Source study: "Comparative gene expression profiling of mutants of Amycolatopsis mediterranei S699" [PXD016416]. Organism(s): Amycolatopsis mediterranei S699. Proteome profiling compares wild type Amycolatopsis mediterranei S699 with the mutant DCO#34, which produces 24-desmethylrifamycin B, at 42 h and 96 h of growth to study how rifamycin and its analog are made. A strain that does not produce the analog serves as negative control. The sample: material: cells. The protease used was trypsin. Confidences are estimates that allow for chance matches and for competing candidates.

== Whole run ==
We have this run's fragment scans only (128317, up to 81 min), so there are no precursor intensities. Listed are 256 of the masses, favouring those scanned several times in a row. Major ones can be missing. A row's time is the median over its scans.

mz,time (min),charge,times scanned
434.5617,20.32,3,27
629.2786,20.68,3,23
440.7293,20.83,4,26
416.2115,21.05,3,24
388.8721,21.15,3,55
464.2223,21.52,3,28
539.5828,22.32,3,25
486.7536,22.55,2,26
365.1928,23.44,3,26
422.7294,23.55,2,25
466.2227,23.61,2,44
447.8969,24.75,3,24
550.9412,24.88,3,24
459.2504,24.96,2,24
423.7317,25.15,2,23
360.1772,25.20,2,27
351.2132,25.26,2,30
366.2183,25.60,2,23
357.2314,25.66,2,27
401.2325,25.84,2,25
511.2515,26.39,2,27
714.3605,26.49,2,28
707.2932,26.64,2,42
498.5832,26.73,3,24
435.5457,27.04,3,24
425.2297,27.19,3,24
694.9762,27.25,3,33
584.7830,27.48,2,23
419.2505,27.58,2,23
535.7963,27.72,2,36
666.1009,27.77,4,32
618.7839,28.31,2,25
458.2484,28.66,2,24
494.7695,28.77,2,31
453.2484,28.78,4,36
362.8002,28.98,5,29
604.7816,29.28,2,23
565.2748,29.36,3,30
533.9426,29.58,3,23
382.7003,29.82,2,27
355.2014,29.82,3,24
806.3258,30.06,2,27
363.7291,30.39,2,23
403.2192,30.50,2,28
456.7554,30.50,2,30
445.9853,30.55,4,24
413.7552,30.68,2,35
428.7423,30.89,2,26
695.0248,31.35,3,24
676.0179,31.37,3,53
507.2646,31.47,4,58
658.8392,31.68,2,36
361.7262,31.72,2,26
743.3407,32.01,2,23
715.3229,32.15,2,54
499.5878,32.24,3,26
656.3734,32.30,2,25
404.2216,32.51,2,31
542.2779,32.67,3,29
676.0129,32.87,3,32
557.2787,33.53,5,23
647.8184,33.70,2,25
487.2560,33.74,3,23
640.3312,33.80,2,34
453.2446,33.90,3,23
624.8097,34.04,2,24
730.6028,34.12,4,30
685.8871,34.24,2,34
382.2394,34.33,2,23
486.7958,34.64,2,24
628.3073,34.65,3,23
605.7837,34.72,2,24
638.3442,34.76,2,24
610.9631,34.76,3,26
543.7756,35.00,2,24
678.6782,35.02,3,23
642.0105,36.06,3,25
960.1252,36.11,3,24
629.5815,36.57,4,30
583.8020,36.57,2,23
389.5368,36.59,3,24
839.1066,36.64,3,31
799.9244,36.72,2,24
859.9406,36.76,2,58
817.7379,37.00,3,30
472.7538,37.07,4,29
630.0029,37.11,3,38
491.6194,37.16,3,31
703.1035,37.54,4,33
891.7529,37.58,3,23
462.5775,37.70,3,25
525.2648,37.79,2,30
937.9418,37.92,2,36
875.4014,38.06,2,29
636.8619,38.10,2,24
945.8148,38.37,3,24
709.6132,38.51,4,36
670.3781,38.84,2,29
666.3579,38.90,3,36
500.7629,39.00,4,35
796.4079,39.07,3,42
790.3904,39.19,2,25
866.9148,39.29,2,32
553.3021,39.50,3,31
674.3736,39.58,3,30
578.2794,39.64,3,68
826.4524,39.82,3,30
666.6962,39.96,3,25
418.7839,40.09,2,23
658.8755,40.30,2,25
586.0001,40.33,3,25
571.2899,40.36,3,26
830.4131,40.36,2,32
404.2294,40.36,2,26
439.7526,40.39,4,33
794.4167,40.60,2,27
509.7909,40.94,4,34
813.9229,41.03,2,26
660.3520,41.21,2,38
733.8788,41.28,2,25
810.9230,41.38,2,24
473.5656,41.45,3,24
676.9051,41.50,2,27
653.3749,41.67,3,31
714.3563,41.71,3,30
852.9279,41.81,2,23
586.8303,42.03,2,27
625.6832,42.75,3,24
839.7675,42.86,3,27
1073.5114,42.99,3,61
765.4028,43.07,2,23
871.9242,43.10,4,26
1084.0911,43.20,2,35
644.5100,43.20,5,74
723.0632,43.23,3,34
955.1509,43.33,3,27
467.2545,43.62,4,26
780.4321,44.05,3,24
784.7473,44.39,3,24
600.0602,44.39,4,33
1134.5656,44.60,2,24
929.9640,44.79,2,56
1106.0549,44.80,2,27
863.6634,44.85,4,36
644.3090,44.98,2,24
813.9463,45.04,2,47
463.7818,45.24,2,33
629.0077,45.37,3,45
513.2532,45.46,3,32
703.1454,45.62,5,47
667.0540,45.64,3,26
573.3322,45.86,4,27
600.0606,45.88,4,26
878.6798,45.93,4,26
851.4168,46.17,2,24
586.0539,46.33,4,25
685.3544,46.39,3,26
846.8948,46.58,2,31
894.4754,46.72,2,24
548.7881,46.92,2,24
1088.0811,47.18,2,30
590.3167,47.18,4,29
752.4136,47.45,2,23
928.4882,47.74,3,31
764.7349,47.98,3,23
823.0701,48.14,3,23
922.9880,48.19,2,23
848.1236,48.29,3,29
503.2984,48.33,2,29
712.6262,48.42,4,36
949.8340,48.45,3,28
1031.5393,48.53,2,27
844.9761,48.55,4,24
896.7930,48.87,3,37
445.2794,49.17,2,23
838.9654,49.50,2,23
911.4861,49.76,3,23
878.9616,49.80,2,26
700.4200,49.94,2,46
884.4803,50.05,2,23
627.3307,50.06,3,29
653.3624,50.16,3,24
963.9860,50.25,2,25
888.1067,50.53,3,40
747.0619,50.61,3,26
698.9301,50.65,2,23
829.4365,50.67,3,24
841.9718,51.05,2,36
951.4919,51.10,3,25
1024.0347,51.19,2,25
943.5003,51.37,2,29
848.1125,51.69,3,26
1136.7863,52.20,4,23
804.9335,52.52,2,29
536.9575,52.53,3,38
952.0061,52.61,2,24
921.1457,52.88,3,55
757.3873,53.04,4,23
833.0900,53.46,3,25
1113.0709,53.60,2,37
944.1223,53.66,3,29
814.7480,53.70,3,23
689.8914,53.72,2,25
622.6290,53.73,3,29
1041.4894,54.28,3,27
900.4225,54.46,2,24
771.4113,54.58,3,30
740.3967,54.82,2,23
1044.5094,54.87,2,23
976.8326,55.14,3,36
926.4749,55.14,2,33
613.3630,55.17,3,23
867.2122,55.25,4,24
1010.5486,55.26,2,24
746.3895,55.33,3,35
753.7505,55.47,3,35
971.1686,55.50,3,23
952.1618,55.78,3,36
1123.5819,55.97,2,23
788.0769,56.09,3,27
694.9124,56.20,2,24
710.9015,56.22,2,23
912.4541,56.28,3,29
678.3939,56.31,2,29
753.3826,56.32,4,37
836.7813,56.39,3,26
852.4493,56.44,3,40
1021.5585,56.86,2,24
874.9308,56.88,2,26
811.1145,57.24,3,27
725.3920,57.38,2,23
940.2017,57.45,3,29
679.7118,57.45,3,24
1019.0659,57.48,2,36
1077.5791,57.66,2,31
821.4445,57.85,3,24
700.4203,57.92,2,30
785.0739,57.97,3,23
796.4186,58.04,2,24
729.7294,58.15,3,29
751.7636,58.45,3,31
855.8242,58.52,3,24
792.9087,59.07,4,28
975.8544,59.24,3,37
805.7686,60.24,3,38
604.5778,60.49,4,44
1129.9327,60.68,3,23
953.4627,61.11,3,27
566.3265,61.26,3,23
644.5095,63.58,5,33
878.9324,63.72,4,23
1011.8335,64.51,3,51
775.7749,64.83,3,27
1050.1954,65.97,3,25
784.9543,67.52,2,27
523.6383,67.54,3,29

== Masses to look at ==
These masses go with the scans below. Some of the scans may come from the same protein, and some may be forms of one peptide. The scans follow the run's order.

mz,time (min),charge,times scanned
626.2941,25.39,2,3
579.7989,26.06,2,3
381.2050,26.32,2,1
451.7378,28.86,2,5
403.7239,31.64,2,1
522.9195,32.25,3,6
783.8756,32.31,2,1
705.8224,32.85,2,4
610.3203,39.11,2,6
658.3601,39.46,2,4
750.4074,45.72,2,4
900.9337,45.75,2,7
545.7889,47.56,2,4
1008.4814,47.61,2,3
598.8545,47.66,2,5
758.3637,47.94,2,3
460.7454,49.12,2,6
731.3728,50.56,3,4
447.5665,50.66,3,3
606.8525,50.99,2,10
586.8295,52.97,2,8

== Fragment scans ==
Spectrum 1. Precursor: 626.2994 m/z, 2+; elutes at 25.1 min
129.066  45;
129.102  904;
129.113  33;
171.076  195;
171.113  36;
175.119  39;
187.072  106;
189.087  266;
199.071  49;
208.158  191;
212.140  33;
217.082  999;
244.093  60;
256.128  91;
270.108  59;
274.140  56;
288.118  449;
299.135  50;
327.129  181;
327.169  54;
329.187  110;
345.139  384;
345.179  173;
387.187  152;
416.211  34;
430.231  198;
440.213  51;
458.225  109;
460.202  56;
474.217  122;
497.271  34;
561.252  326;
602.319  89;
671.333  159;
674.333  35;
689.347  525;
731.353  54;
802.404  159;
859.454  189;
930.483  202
First choice: TDAGLDNYQVR
ID confidence: weak, 50%
From: Transposase (RAM_36305, A0A9R0UCB1), if the peptide is right
Annotation:
175.12  y1
217.08  b2
288.12  b3
345.14  b4
458.23  b5
199.07  b2-H2O
270.11  b3-H2O
327.13  b4-H2O
440.21  b5-H2O
189.09  a2
430.23  a5
244.09  DAG internal
129.11  imm R

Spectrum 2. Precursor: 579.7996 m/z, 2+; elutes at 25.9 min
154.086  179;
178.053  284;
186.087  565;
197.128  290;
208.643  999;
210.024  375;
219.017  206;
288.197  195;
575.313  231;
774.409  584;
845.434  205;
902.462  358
First choice: ANAGAAQASELR
ID confidence: strong, 90%
From: Large ribosomal subunit protein uL29 (rpmC, A0A9R0NR93)
Annotation:
575.31  y5
774.41  y7
845.43  y8
902.46  y9
186.09  b2

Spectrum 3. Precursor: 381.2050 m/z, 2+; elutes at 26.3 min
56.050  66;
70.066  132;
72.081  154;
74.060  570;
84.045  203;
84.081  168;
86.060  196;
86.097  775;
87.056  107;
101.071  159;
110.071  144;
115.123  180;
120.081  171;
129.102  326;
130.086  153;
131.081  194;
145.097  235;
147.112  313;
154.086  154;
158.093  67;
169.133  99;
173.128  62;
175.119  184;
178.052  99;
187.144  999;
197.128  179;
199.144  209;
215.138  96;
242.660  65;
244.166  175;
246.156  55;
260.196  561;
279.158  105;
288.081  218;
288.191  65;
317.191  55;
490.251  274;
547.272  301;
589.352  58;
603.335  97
First choice: SALDDLK
ID confidence: moderate, 80%
From: Uncharacterized protein (RAM_03395, A0A9R0NR98), if the peptide is right
Annotation:
147.11  y1
260.20  y2
490.25  y4
603.34  y5
129.10  y1-H2O
130.09  y1-NH3
131.08  a2
244.17  a3
84.08  imm K-NH3
86.10  imm L/I

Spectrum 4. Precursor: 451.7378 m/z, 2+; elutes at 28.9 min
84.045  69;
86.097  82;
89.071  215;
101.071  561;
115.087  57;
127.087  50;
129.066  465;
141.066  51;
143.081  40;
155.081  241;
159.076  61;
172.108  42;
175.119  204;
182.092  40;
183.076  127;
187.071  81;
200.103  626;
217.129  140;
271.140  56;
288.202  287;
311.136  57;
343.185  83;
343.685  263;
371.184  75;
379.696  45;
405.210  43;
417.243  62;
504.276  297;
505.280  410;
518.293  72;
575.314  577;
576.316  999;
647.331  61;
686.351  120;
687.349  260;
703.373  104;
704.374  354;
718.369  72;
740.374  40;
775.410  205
First choice: GAAQASELR
ID confidence: very strong, 99%
From: Large ribosomal subunit protein uL29 (rpmC, A0A9R0NR93)
Annotation:
175.12  y1
288.20  y2
417.24  y3
504.28  y4
575.31  y5
703.37  y6
129.07  b2
200.10  b3
686.35  y6-NH3
343.19  y6-H2O(2+)
182.09  b3-H2O
311.14  b4-NH3
101.07  a2
172.11  a3
115.09  AA-CO internal
141.07  AS-H2O internal
143.08  AA internal
159.08  AS internal
271.14  AAQ internal
84.05  imm E-H2O
86.10  imm L/I

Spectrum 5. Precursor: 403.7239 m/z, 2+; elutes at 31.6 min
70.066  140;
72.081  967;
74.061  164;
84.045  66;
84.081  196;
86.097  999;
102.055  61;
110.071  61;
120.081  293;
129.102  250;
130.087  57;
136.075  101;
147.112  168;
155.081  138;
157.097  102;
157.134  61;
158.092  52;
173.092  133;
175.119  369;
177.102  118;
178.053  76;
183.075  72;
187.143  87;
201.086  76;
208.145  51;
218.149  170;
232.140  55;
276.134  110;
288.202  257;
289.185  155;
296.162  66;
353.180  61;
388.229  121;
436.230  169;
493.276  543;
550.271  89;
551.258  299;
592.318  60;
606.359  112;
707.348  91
First choice: EALGFAAK
ID confidence: strong, 90%
From: Fructokinase (RAM_43265, A0A9R0P6G4)
Annotation:
147.11  y1
218.15  y2
289.19  y3
493.28  y5
606.36  y6
201.09  b2
129.10  y1-H2O
130.09  y1-NH3
183.08  b2-H2O
296.16  b3-H2O
353.18  b4-H2O
102.06  a1
173.09  a2
276.13  GFA internal
84.05  imm E-H2O
84.08  imm K-NH3
86.10  imm L/I
120.08  imm F

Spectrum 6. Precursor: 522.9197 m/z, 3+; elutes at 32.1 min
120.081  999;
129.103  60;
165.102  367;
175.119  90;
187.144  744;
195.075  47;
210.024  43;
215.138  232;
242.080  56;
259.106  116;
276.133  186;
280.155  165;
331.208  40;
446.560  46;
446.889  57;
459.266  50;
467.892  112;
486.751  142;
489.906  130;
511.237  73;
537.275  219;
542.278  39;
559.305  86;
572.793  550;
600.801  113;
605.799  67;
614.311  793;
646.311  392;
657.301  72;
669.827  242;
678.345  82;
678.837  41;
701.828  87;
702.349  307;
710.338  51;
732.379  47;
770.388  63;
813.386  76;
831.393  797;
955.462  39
First choice: FQM[Oxidation]ATGQLDNNRR
ID confidence: very strong, 99%
From: Large ribosomal subunit protein uL29 (rpmC, A0A9R0NR93)
Annotation:
175.12  y1
559.31  y4
280.16  y4(2+)
486.75  y8(2+)
537.28  y9(2+)
572.79  y10(2+)
646.31  y11(2+)
710.34  y12(2+)
276.13  b2
542.28  y4-NH3
657.30  y5-NH3
770.39  y6-NH3
955.46  y8-NH3
614.31  y11-CH4SO(2+)
678.35  y12-CH4SO(2+)
701.83  y12-NH3(2+)
259.11  b2-NH3
120.08  imm F

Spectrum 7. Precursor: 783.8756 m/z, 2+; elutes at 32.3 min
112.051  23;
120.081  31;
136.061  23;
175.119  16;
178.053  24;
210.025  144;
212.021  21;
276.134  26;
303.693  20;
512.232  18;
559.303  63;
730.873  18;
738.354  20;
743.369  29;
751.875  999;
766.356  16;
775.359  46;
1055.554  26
The same neutral mass as scan 6, at another charge and at about the same time. Recurring here: scan 6's b2, y1 and y4.
First choice: FQM[Oxidation]ATGQLDNNRR
ID confidence: strong, 90%
From: Large ribosomal subunit protein uL29 (rpmC, A0A9R0NR93)
Annotation:
175.12  y1
559.30  y4
276.13  b2
1055.55  y9-H2O
751.88  prec-CH4SO(2+)
775.36  prec-NH3(2+)
120.08  imm F

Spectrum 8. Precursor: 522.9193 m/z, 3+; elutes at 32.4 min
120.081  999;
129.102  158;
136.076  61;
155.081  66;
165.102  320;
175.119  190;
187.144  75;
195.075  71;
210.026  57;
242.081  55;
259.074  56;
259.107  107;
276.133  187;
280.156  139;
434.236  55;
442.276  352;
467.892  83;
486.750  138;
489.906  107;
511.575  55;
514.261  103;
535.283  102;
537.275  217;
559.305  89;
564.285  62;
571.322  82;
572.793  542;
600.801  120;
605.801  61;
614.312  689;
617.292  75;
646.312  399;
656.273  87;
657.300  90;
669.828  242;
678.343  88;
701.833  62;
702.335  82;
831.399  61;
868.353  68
Same neutral mass as scan 7, at another charge and at about the same time. Recurring here: that scan's b2, y1 and y4.
First choice: FQM[Oxidation]ATGQLDNNRR
ID confidence: very strong, 99%
From: Large ribosomal subunit protein uL29 (rpmC, A0A9R0NR93)
Annotation:
175.12  y1
559.31  y4
280.16  y4(2+)
486.75  y8(2+)
537.28  y9(2+)
572.79  y10(2+)
646.31  y11(2+)
276.13  b2
657.30  y5-NH3
564.29  y10-NH3(2+)
614.31  y11-CH4SO(2+)
701.83  y12-NH3(2+)
259.11  b2-NH3
120.08  imm F
702.34  y12-NH3(2+) iso1

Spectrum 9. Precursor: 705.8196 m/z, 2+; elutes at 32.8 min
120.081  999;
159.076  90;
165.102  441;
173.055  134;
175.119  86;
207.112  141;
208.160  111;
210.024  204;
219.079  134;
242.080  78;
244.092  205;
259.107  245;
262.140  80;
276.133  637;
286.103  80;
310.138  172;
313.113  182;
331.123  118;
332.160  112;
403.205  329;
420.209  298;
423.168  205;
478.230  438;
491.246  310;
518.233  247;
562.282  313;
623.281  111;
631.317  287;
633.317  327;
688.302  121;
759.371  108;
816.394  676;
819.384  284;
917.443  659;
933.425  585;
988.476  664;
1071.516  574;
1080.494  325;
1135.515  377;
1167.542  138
First choice: FQM[Oxidation]ATGQLDNNR
ID confidence: strong, 90%
From: Large ribosomal subunit protein uL29 (rpmC, A0A9R0NR93)
Annotation:
175.12  y1
403.21  y3
518.23  y4
631.32  y5
759.37  y6
816.39  y7
917.44  y8
988.48  y9
1135.52  y10
276.13  b2
423.17  b3
1071.52  y10-CH4SO
623.28  y11-H2O(2+)
259.11  b2-NH3
159.08  TG internal
219.08  M[Oxidation]A internal
120.08  imm F

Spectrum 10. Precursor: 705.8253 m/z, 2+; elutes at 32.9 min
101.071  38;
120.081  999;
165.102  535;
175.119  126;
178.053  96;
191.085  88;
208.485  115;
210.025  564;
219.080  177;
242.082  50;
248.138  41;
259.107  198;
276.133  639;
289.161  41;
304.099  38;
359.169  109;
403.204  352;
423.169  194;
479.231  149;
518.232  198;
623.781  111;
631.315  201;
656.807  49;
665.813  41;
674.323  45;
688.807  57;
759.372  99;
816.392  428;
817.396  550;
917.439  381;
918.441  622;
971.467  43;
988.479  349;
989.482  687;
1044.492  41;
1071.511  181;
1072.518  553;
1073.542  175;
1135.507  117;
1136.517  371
Same precursor as scan 9 and at about the same time. Recurring here: that scan's y3, y4, y5, y6, y7, y8, y9 and y10.
First choice: FQM[Oxidation]ATGQLDNNR
ID confidence: very strong, 99%
From: Large ribosomal subunit protein uL29 (rpmC, A0A9R0NR93)
Annotation:
175.12  y1
289.16  y2
403.20  y3
518.23  y4
631.32  y5
759.37  y6
816.39  y7
917.44  y8
988.48  y9
1135.51  y10
276.13  b2
423.17  b3
1071.51  y10-CH4SO
623.78  y11-NH3(2+)
259.11  b2-NH3
359.17  b3-CH4SO
248.14  a2
191.09  M[Oxidation]A-CO internal
219.08  M[Oxidation]A internal
101.07  imm Q
120.08  imm F

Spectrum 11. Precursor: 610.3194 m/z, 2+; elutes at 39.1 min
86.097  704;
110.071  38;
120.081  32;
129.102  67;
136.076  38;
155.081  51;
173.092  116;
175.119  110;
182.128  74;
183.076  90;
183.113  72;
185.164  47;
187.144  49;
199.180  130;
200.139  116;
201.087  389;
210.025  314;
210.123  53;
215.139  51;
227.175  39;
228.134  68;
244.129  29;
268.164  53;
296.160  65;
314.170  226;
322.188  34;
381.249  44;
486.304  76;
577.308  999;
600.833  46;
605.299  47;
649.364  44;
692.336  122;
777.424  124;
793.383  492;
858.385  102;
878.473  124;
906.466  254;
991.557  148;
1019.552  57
First choice: EALITDPAAYR
ID confidence: very strong, 99%
From: Fructokinase (RAM_43265, A0A9R0P6G4)
Annotation:
175.12  y1
577.31  y5
692.34  y6
793.38  y7
906.47  y8
1019.55  y9
201.09  b2
314.17  b3
183.08  b2-H2O
296.16  b3-H2O
173.09  a2
187.14  IT-CO internal
199.18  LI-CO internal
215.14  IT internal
227.18  LI internal
86.10  imm L/I
136.08  imm Y

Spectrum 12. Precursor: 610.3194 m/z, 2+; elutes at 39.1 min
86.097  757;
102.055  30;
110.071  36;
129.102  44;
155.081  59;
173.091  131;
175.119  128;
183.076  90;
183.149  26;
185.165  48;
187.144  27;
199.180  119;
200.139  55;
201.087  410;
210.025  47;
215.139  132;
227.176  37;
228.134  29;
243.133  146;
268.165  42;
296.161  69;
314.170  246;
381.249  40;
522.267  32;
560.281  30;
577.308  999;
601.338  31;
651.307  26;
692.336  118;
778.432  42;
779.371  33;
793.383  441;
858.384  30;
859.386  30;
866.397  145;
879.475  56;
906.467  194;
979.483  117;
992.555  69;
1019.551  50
The same precursor as scan 11 and at about the same time. Shared peaks include that scan's b2, b3, y1, y5, y6, y7, y8 and y9.
First choice: EALITDPAAYR
ID confidence: very strong, 99%
From: Fructokinase (RAM_43265, A0A9R0P6G4)
Annotation:
175.12  y1
577.31  y5
692.34  y6
793.38  y7
906.47  y8
1019.55  y9
201.09  b2
314.17  b3
560.28  y5-NH3
183.08  b2-H2O
296.16  b3-H2O
102.06  a1
173.09  a2
187.14  IT-CO internal
199.18  LI-CO internal
215.14  IT internal
227.18  LI internal
86.10  imm L/I
Likely co-fragmented peptide: LEISQEFAER, charge 2, m/z 611.31; its peaks: b2 243.13, y4 522.27, y5 651.31, y6 779.37, y7 866.40, y8 979.48

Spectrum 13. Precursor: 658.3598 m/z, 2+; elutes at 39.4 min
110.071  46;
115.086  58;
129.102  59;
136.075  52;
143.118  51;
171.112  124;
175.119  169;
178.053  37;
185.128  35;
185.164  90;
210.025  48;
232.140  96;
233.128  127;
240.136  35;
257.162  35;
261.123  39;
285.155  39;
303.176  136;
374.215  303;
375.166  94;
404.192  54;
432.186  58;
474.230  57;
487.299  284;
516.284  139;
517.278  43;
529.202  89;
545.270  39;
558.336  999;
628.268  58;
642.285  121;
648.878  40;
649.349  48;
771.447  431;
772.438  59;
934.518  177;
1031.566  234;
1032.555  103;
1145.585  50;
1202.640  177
First choice: LGGGPYNVALAAGR
ID confidence: very strong, 99%
From: Fructokinase (RAM_43265, A0A9R0P6G4)
Annotation:
175.12  y1
232.14  y2
303.18  y3
374.22  y4
487.30  y5
558.34  y6
771.45  y8
934.52  y9
1031.57  y10
516.28  y10(2+)
1202.64  y13
171.11  b2
285.16  b4
545.27  b6
642.29  b7-NH3
143.12  a2
257.16  a4
517.28  a6
649.35  prec-H2O(2+)
185.13  AL internal
233.13  PY-CO internal
261.12  PY internal
375.17  PYN internal
432.19  GPYN internal
136.08  imm Y

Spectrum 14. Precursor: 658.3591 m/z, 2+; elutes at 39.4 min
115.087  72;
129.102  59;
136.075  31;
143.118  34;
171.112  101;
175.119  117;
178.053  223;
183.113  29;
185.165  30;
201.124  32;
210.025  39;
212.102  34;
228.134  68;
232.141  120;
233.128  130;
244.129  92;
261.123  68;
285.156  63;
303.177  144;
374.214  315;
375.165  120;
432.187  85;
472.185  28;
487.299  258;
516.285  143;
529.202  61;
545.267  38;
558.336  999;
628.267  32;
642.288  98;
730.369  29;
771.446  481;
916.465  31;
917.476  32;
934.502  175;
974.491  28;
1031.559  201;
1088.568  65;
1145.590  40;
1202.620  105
Same precursor as scan 13 and at about the same time. The peaks in common include scan 13's y4, y5, y6, y8, y9, y10, y10(2+) and y13.
First choice: LGGGPYNVALAAGR
ID confidence: very strong, 99%
From: Fructokinase (RAM_43265, A0A9R0P6G4)
Annotation:
175.12  y1
232.14  y2
303.18  y3
374.21  y4
487.30  y5
558.34  y6
771.45  y8
934.50  y9
1031.56  y10
516.29  y10(2+)
1202.62  y13
171.11  b2
228.13  b3
285.16  b4
545.27  b6
917.48  y9-NH3
642.29  b7-NH3
143.12  a2
212.10  GGP internal
233.13  PY-CO internal
261.12  PY internal
375.17  PYN internal
432.19  GPYN internal
136.08  imm Y

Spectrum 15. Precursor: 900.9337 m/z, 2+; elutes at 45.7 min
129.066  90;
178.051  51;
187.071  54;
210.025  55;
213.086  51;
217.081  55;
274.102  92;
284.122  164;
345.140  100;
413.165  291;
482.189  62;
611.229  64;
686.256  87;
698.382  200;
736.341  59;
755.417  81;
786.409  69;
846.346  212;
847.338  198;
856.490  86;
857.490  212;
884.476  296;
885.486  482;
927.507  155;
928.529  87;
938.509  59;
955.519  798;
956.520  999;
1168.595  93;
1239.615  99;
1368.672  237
First choice: ERELGLSVAPDAESEGAA
ID confidence: weak, 60%
From: Large ribosomal subunit protein uL29 (rpmC, A0A9R0NR93), if the peptide is right
Annotation:
846.35  y9
698.38  b6
884.48  b8
955.52  b9
1368.67  y15-H2O
938.51  b9-NH3
856.49  a8
274.10  SEG internal
284.12  APD internal
345.14  SEGA internal
413.17  PDAE internal

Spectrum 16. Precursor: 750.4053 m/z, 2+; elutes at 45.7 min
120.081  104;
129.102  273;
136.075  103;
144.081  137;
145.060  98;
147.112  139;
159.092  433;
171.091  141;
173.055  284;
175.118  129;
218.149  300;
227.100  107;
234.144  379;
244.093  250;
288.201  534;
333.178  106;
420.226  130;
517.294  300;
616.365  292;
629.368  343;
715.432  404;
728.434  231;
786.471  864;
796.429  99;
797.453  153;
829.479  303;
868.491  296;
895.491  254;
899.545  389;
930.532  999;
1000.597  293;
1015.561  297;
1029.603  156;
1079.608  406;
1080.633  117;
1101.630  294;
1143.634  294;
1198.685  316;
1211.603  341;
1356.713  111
First choice: GDEPTTLAVVALDAK
ID confidence: very strong, 99%
From: Fructokinase (RAM_43265, A0A9R0P6G4)
Annotation:
147.11  y1
218.15  y2
333.18  y3
517.29  y5
616.37  y6
715.43  y7
786.47  y8
899.55  y9
1000.60  y10
1101.63  y11
1198.69  y12
173.06  b2
129.10  y1-H2O
145.06  a2
Likely co-fragmented peptide: ENLNVTTVLLNNR, charge 2, m/z 750.41; its peaks: y1 175.12, b2 244.09, y5 629.37, y6 728.43, y8 930.53, y9 1029.60

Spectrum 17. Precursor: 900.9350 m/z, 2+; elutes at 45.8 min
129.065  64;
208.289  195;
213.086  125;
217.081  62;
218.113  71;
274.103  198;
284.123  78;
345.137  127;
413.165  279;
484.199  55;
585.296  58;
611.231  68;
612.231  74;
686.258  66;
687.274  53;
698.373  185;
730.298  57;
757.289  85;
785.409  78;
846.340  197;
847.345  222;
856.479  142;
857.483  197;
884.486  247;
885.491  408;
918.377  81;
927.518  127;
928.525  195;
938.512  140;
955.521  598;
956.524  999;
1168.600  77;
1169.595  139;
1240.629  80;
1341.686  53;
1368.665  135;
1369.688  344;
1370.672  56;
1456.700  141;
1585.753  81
First choice: ERELGLSVAPDAESEGAA
ID confidence: strong, 90%
From: Large ribosomal subunit protein uL29 (rpmC, A0A9R0NR93)
Annotation:
218.11  y3
846.34  y9
585.30  b5
698.37  b6
785.41  b7
884.49  b8
955.52  b9
1368.67  y15-H2O
938.51  b9-NH3
856.48  a8
927.52  a9
274.10  SEG internal
284.12  APD internal
345.14  SEGA internal
413.17  PDAE internal

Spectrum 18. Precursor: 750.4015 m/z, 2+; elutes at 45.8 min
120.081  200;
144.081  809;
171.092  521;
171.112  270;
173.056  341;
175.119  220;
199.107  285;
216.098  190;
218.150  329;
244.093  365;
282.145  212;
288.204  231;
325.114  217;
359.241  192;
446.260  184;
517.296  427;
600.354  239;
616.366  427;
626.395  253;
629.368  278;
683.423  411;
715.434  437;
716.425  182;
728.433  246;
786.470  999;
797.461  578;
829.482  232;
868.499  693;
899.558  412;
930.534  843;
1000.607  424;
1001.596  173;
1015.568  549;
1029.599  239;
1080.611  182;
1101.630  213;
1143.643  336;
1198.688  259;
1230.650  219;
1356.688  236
The same precursor as scan 16 and at about the same time. The peaks in common include that scan's b2, y2, y5, y6, y7, y8, y9 and y10.
First choice: GDEPTTLAVVALDAK
ID confidence: very strong, 99%
From: Fructokinase (RAM_43265, A0A9R0P6G4)
Annotation:
218.15  y2
446.26  y4
517.30  y5
616.37  y6
715.43  y7
786.47  y8
899.56  y9
1000.61  y10
173.06  b2
Likely co-fragmented peptide: ENLNVTTVLLNNR, charge 2, m/z 750.41; its peaks: y1 175.12, b2 244.09, y5 629.37, y7 829.48, y8 930.53, y9 1029.60, y10 1143.64

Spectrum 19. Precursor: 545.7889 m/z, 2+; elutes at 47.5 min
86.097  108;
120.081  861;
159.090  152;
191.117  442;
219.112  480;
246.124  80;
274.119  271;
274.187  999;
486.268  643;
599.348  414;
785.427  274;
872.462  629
First choice: FASWLPDVR
ID confidence: very strong, 99%
From: Fructokinase (RAM_43265, A0A9R0P6G4)
Annotation:
274.19  y2
486.27  y4
599.35  y5
785.43  y6
872.46  y7
219.11  b2
191.12  a2
246.12  SW-CO internal
274.12  SW internal
86.10  imm L/I
120.08  imm F
159.09  imm W

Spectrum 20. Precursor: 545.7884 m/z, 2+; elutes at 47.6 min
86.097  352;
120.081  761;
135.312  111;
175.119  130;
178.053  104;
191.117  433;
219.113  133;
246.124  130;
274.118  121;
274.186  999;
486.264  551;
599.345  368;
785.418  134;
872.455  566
The same precursor as scan 19 and at about the same time. Recurring here: scan 19's b2, y2, y4, y5, y6 and y7.
First choice: FASWLPDVR
ID confidence: very strong, 99%
From: Fructokinase (RAM_43265, A0A9R0P6G4)
Annotation:
175.12  y1
274.19  y2
486.26  y4
599.35  y5
785.42  y6
872.46  y7
219.11  b2
191.12  a2
246.12  SW-CO internal
274.12  SW internal
86.10  imm L/I
120.08  imm F

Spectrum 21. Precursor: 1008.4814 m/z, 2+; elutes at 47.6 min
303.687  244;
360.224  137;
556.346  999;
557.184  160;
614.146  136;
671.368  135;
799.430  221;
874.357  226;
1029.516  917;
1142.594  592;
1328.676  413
First choice: ISDDDAAWLTEGADPVAAAK
ID confidence: strong, 90%
From: Fructokinase (RAM_43265, A0A9R0P6G4)
Annotation:
360.22  y4
556.35  y6
671.37  y7
799.43  y9
1029.52  y11
1142.59  y12
1328.68  y13
874.36  b8

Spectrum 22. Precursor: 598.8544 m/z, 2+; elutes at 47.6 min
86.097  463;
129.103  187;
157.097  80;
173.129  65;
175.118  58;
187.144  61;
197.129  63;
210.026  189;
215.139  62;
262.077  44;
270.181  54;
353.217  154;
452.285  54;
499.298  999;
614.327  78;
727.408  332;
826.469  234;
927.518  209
First choice: GVLTVLDPNIR
ID confidence: very strong, 99%
From: Fructokinase (RAM_43265, A0A9R0P6G4)
Annotation:
175.12  y1
499.30  y4
614.33  y5
727.41  y6
826.47  y7
927.52  y8
157.10  b2
270.18  b3
353.22  b4-H2O
452.29  b5-H2O
129.10  a2
187.14  LT-CO internal
197.13  LT-H2O internal
215.14  LT internal
86.10  imm L/I

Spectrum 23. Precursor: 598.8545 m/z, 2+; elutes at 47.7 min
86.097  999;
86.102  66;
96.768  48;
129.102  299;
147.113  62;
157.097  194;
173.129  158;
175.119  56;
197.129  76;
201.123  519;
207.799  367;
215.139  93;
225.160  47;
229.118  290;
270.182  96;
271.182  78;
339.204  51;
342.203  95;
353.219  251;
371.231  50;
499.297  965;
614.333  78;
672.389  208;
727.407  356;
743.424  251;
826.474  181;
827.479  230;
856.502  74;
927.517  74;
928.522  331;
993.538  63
The same precursor as scan 22 and at about the same time. The peaks in common include that scan's b2, b3, y1, y4, y5, y6, y7 and y8.
First choice: GVLTVLDPNIR
ID confidence: very strong, 99%
From: Fructokinase (RAM_43265, A0A9R0P6G4)
Annotation:
175.12  y1
499.30  y4
614.33  y5
727.41  y6
826.47  y7
927.52  y8
157.10  b2
270.18  b3
371.23  b4
271.18  y2-NH3
353.22  b4-H2O
129.10  a2
173.13  TV-CO internal
197.13  LT-H2O internal
201.12  TV internal
215.14  LT internal
229.12  LD internal
86.10  imm L/I

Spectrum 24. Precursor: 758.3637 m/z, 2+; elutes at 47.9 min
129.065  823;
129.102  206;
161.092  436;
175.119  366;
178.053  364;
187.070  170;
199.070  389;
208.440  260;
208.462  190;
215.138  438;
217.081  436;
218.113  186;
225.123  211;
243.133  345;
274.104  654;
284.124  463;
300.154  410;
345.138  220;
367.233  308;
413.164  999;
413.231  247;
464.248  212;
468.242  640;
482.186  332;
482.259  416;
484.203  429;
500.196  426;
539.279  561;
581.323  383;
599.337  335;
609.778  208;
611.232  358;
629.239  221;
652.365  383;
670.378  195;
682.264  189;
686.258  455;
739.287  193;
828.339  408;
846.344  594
Against scan 17, the neutral mass is about 285.14 Da lighter. Shared peaks include scan 17's y3 and y9. Moved by the same mass: that scan's b5 to 300.15 (b3 here), b8 to 599.34 (b6 here), b9 to 670.38 (b7 here).
First choice: ELGLSVAPDAESEGAA
ID confidence: strong, 90%
From: Large ribosomal subunit protein uL29 (rpmC, A0A9R0NR93)
Annotation:
161.09  y2
218.11  y3
846.34  y9
243.13  b2
300.15  b3
599.34  b6
670.38  b7
828.34  y9-H2O
225.12  b2-H2O
482.26  b5-H2O
581.32  b6-H2O
652.37  b7-H2O
215.14  a2
274.10  SEG internal
284.12  APD internal
345.14  SEGA internal
413.16  PDAE internal
500.20  PDAES internal
629.24  PDAESE internal

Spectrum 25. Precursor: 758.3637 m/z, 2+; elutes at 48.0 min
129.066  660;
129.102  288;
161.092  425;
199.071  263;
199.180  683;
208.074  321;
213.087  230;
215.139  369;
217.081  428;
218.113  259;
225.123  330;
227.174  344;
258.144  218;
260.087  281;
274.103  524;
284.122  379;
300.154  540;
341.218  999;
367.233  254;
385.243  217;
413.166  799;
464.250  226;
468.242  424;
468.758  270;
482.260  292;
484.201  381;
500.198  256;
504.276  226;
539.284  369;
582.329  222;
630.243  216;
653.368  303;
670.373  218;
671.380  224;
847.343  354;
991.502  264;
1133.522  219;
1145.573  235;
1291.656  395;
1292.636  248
The same precursor as scan 24 and at about the same time. Shared peaks include that scan's b3, b7, y2 and y3.
First choice: ELGLSVAPDAESEGAA
ID confidence: strong, 90%
From: Large ribosomal subunit protein uL29 (rpmC, A0A9R0NR93)
Annotation:
161.09  y2
218.11  y3
300.15  b3
670.37  b7
225.12  b2-H2O
482.26  b5-H2O
215.14  a2

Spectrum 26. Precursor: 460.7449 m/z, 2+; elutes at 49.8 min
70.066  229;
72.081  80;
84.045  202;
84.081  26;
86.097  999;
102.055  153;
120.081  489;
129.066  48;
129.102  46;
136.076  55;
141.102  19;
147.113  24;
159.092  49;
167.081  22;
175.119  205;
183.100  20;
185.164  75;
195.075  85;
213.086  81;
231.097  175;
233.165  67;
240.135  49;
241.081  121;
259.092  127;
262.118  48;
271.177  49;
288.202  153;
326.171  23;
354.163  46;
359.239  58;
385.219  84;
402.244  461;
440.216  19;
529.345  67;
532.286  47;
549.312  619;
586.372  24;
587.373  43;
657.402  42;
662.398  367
First choice: EELFNLR
ID confidence: very strong, 99%
From: Large ribosomal subunit protein uL29 (rpmC, A0A9R0NR93)
Annotation:
175.12  y1
288.20  y2
402.24  y3
549.31  y4
662.40  y5
259.09  b2
271.18  y2-NH3
385.22  y3-NH3
532.29  y4-NH3
241.08  b2-H2O
354.16  b3-H2O
102.06  a1
231.10  a2
262.12  FN internal
84.05  imm E-H2O
86.10  imm L/I
120.08  imm F

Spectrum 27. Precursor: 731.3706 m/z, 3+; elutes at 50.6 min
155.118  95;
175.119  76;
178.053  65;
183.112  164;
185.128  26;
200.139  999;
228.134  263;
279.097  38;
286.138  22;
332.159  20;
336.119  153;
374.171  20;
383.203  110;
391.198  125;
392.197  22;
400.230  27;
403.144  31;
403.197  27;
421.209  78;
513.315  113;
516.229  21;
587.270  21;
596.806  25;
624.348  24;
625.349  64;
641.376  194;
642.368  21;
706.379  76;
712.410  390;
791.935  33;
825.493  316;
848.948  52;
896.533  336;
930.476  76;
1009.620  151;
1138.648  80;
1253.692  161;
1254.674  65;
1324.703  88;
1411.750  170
First choice: none found

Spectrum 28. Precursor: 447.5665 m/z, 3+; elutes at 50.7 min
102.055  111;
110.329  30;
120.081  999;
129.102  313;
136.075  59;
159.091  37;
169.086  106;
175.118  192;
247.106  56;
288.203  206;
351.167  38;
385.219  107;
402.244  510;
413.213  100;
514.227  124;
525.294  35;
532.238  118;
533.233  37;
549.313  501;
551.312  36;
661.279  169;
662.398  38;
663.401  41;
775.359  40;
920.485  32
Against scan 26, this peptide measures about 420.20 Da heavier. Recurring here: scan 26's y1, y2, y3, y4 and y5.
First choice: EYKEELFNLR
ID confidence: very strong, 99%
From: Large ribosomal subunit protein uL29 (rpmC, A0A9R0NR93)
Annotation:
175.12  y1
288.20  y2
402.24  y3
549.31  y4
662.40  y5
920.49  y7
385.22  y3-NH3
532.24  b4-H2O
661.28  b5-H2O
102.06  a1
120.08  imm F
136.08  imm Y

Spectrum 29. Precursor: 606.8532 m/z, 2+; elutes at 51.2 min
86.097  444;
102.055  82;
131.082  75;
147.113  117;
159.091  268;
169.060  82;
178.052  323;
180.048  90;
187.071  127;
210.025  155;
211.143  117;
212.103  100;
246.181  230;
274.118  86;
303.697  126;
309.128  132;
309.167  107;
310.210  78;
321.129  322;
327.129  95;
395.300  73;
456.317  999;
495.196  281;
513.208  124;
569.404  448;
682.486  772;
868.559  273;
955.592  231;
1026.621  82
First choice: EGASWILPIVK
ID confidence: very strong, 99%
From: Polysaccharide/polyol phosphate ABC transporter permease (RAM_01215, A0A9R0NQG0)
Annotation:
147.11  y1
246.18  y2
456.32  y4
569.40  y5
682.49  y6
868.56  y7
955.59  y8
1026.62  y9
187.07  b2
169.06  b2-H2O
327.13  b4-H2O
513.21  b5-H2O
102.06  a1
211.14  LP internal
274.12  SW internal
310.21  PIV internal
86.10  imm L/I
159.09  imm W

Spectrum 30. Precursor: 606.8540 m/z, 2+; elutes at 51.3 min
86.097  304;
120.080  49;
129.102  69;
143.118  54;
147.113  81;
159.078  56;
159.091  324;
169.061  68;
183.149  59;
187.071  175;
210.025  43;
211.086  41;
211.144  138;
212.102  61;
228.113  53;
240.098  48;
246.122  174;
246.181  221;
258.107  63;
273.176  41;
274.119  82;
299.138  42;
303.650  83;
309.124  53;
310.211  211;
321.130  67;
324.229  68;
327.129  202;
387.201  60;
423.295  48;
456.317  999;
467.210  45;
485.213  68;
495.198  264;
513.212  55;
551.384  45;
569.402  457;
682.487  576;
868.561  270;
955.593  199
The same precursor as scan 29 and at about the same time. Shared peaks include that scan's b2, y1, y2, y4, y5, y6, y7 and y8.
First choice: EGASWILPIVK
ID confidence: very strong, 99%
From: Polysaccharide/polyol phosphate ABC transporter permease (RAM_01215, A0A9R0NQG0)
Annotation:
147.11  y1
246.18  y2
456.32  y4
569.40  y5
682.49  y6
868.56  y7
955.59  y8
187.07  b2
258.11  b3
129.10  y1-H2O
169.06  b2-H2O
240.10  b3-H2O
327.13  b4-H2O
513.21  b5-H2O
159.08  a2
183.15  LP-CO internal
211.14  LP internal
246.12  SW-CO internal
274.12  SW internal
310.21  PIV internal
324.23  ILP internal
387.20  SWI internal
423.30  LPIV internal
86.10  imm L/I
159.09  imm W

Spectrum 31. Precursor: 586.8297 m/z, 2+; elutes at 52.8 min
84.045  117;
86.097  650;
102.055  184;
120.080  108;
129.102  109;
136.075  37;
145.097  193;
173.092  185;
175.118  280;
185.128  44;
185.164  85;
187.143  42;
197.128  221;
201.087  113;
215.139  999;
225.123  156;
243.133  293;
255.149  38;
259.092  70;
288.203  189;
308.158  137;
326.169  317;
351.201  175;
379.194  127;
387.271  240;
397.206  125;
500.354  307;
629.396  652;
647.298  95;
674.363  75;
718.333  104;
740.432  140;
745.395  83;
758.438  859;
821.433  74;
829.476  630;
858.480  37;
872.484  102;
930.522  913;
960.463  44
First choice: ELTAEELVLR
ID confidence: very strong, 99%
From: Large ribosomal subunit protein uL29 (rpmC, A0A9R0NR93)
Annotation:
175.12  y1
288.20  y2
387.27  y3
500.35  y4
629.40  y5
758.44  y6
829.48  y7
930.52  y8
243.13  b2
740.43  y6-H2O
225.12  b2-H2O
326.17  b3-H2O
397.21  b4-H2O
102.06  a1
215.14  a2
145.10  TA-CO internal
173.09  TA internal
201.09  AE internal
259.09  EE internal
84.05  imm E-H2O
86.10  imm L/I

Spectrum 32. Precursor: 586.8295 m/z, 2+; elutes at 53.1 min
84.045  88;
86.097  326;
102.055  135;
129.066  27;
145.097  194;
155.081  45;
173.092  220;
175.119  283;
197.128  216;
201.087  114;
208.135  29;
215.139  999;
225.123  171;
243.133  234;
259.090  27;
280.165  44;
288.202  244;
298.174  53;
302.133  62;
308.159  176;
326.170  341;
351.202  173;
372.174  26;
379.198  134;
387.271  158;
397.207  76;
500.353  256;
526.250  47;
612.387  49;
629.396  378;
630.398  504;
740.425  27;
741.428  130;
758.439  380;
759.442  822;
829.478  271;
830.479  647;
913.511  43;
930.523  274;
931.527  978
Same precursor as scan 31 and at about the same time. Recurring here: that scan's y1, y2, y3, y4, y5, y6, y7 and y8.
First choice: ELTAEELVLR
ID confidence: very strong, 99%
From: Large ribosomal subunit protein uL29 (rpmC, A0A9R0NR93)
Annotation:
175.12  y1
288.20  y2
387.27  y3
500.35  y4
629.40  y5
758.44  y6
829.48  y7
930.52  y8
243.13  b2
740.43  y6-H2O
225.12  b2-H2O
326.17  b3-H2O
397.21  b4-H2O
526.25  b5-H2O
102.06  a1
215.14  a2
145.10  TA-CO internal
155.08  TA-H2O internal
173.09  TA internal
201.09  AE internal
259.09  EE internal
302.13  TAE internal
372.17  EEL internal
84.05  imm E-H2O
86.10  imm L/I

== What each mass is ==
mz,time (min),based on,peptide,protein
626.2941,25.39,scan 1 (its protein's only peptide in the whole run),TDAGLDNYQVR (only a guess),"Transposase (A0A9R0UCB1), if the peptide is right (rests on one peptide)"
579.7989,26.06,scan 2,ANAGAAQASELR,rpmC
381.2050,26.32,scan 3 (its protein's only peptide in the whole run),SALDDLK (uncertain),"Uncharacterized protein (A0A9R0NR98), if the peptide is right (rests on one peptide)"
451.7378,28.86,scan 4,GAAQASELR,rpmC
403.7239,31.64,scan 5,EALGFAAK,Fructokinase (A0A9R0P6G4)
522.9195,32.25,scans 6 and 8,FQM[Oxidation]ATGQLDNNRR,rpmC
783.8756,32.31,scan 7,FQM[Oxidation]ATGQLDNNRR,rpmC
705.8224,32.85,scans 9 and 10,FQM[Oxidation]ATGQLDNNR,rpmC
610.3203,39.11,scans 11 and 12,EALITDPAAYR,Fructokinase (A0A9R0P6G4)
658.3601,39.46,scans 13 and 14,LGGGPYNVALAAGR,Fructokinase (A0A9R0P6G4)
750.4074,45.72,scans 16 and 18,GDEPTTLAVVALDAK,Fructokinase (A0A9R0P6G4)
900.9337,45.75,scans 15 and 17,ERELGLSVAPDAESEGAA,rpmC
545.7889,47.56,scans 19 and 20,FASWLPDVR,Fructokinase (A0A9R0P6G4)
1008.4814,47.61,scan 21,ISDDDAAWLTEGADPVAAAK,Fructokinase (A0A9R0P6G4)
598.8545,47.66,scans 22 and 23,GVLTVLDPNIR,Fructokinase (A0A9R0P6G4)
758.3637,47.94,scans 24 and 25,ELGLSVAPDAESEGAA,rpmC
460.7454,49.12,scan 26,EELFNLR,rpmC
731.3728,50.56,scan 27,unlabelled,-
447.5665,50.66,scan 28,EYKEELFNLR,rpmC
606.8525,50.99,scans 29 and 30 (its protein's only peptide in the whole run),EGASWILPIVK,Polysaccharide/polyol phosphate ABC transporter permease (A0A9R0NQG0) (rests on one peptide)
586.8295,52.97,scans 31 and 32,ELTAEELVLR,rpmC

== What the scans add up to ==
- Scans 2, 4, 6, 7, 8, 9, 10, 17, 24, 25, 26, 28, 31 and 32: 9 peptides of Large ribosomal subunit protein uL29 (rpmC, A0A9R0NR93). These scans cover residues 2-23, 26-48 and 65-82 of its 82 residues. Scan 15 may belong here too.
- Scans 5, 11, 12, 13, 14, 16, 18, 19, 20, 21, 22 and 23: 7 peptides of Fructokinase (RAM_43265, A0A9R0P6G4). These scans cover residues 33-46, 83-97, 154-175, 178-186, 190-209 and 283-290 of its 313 residues.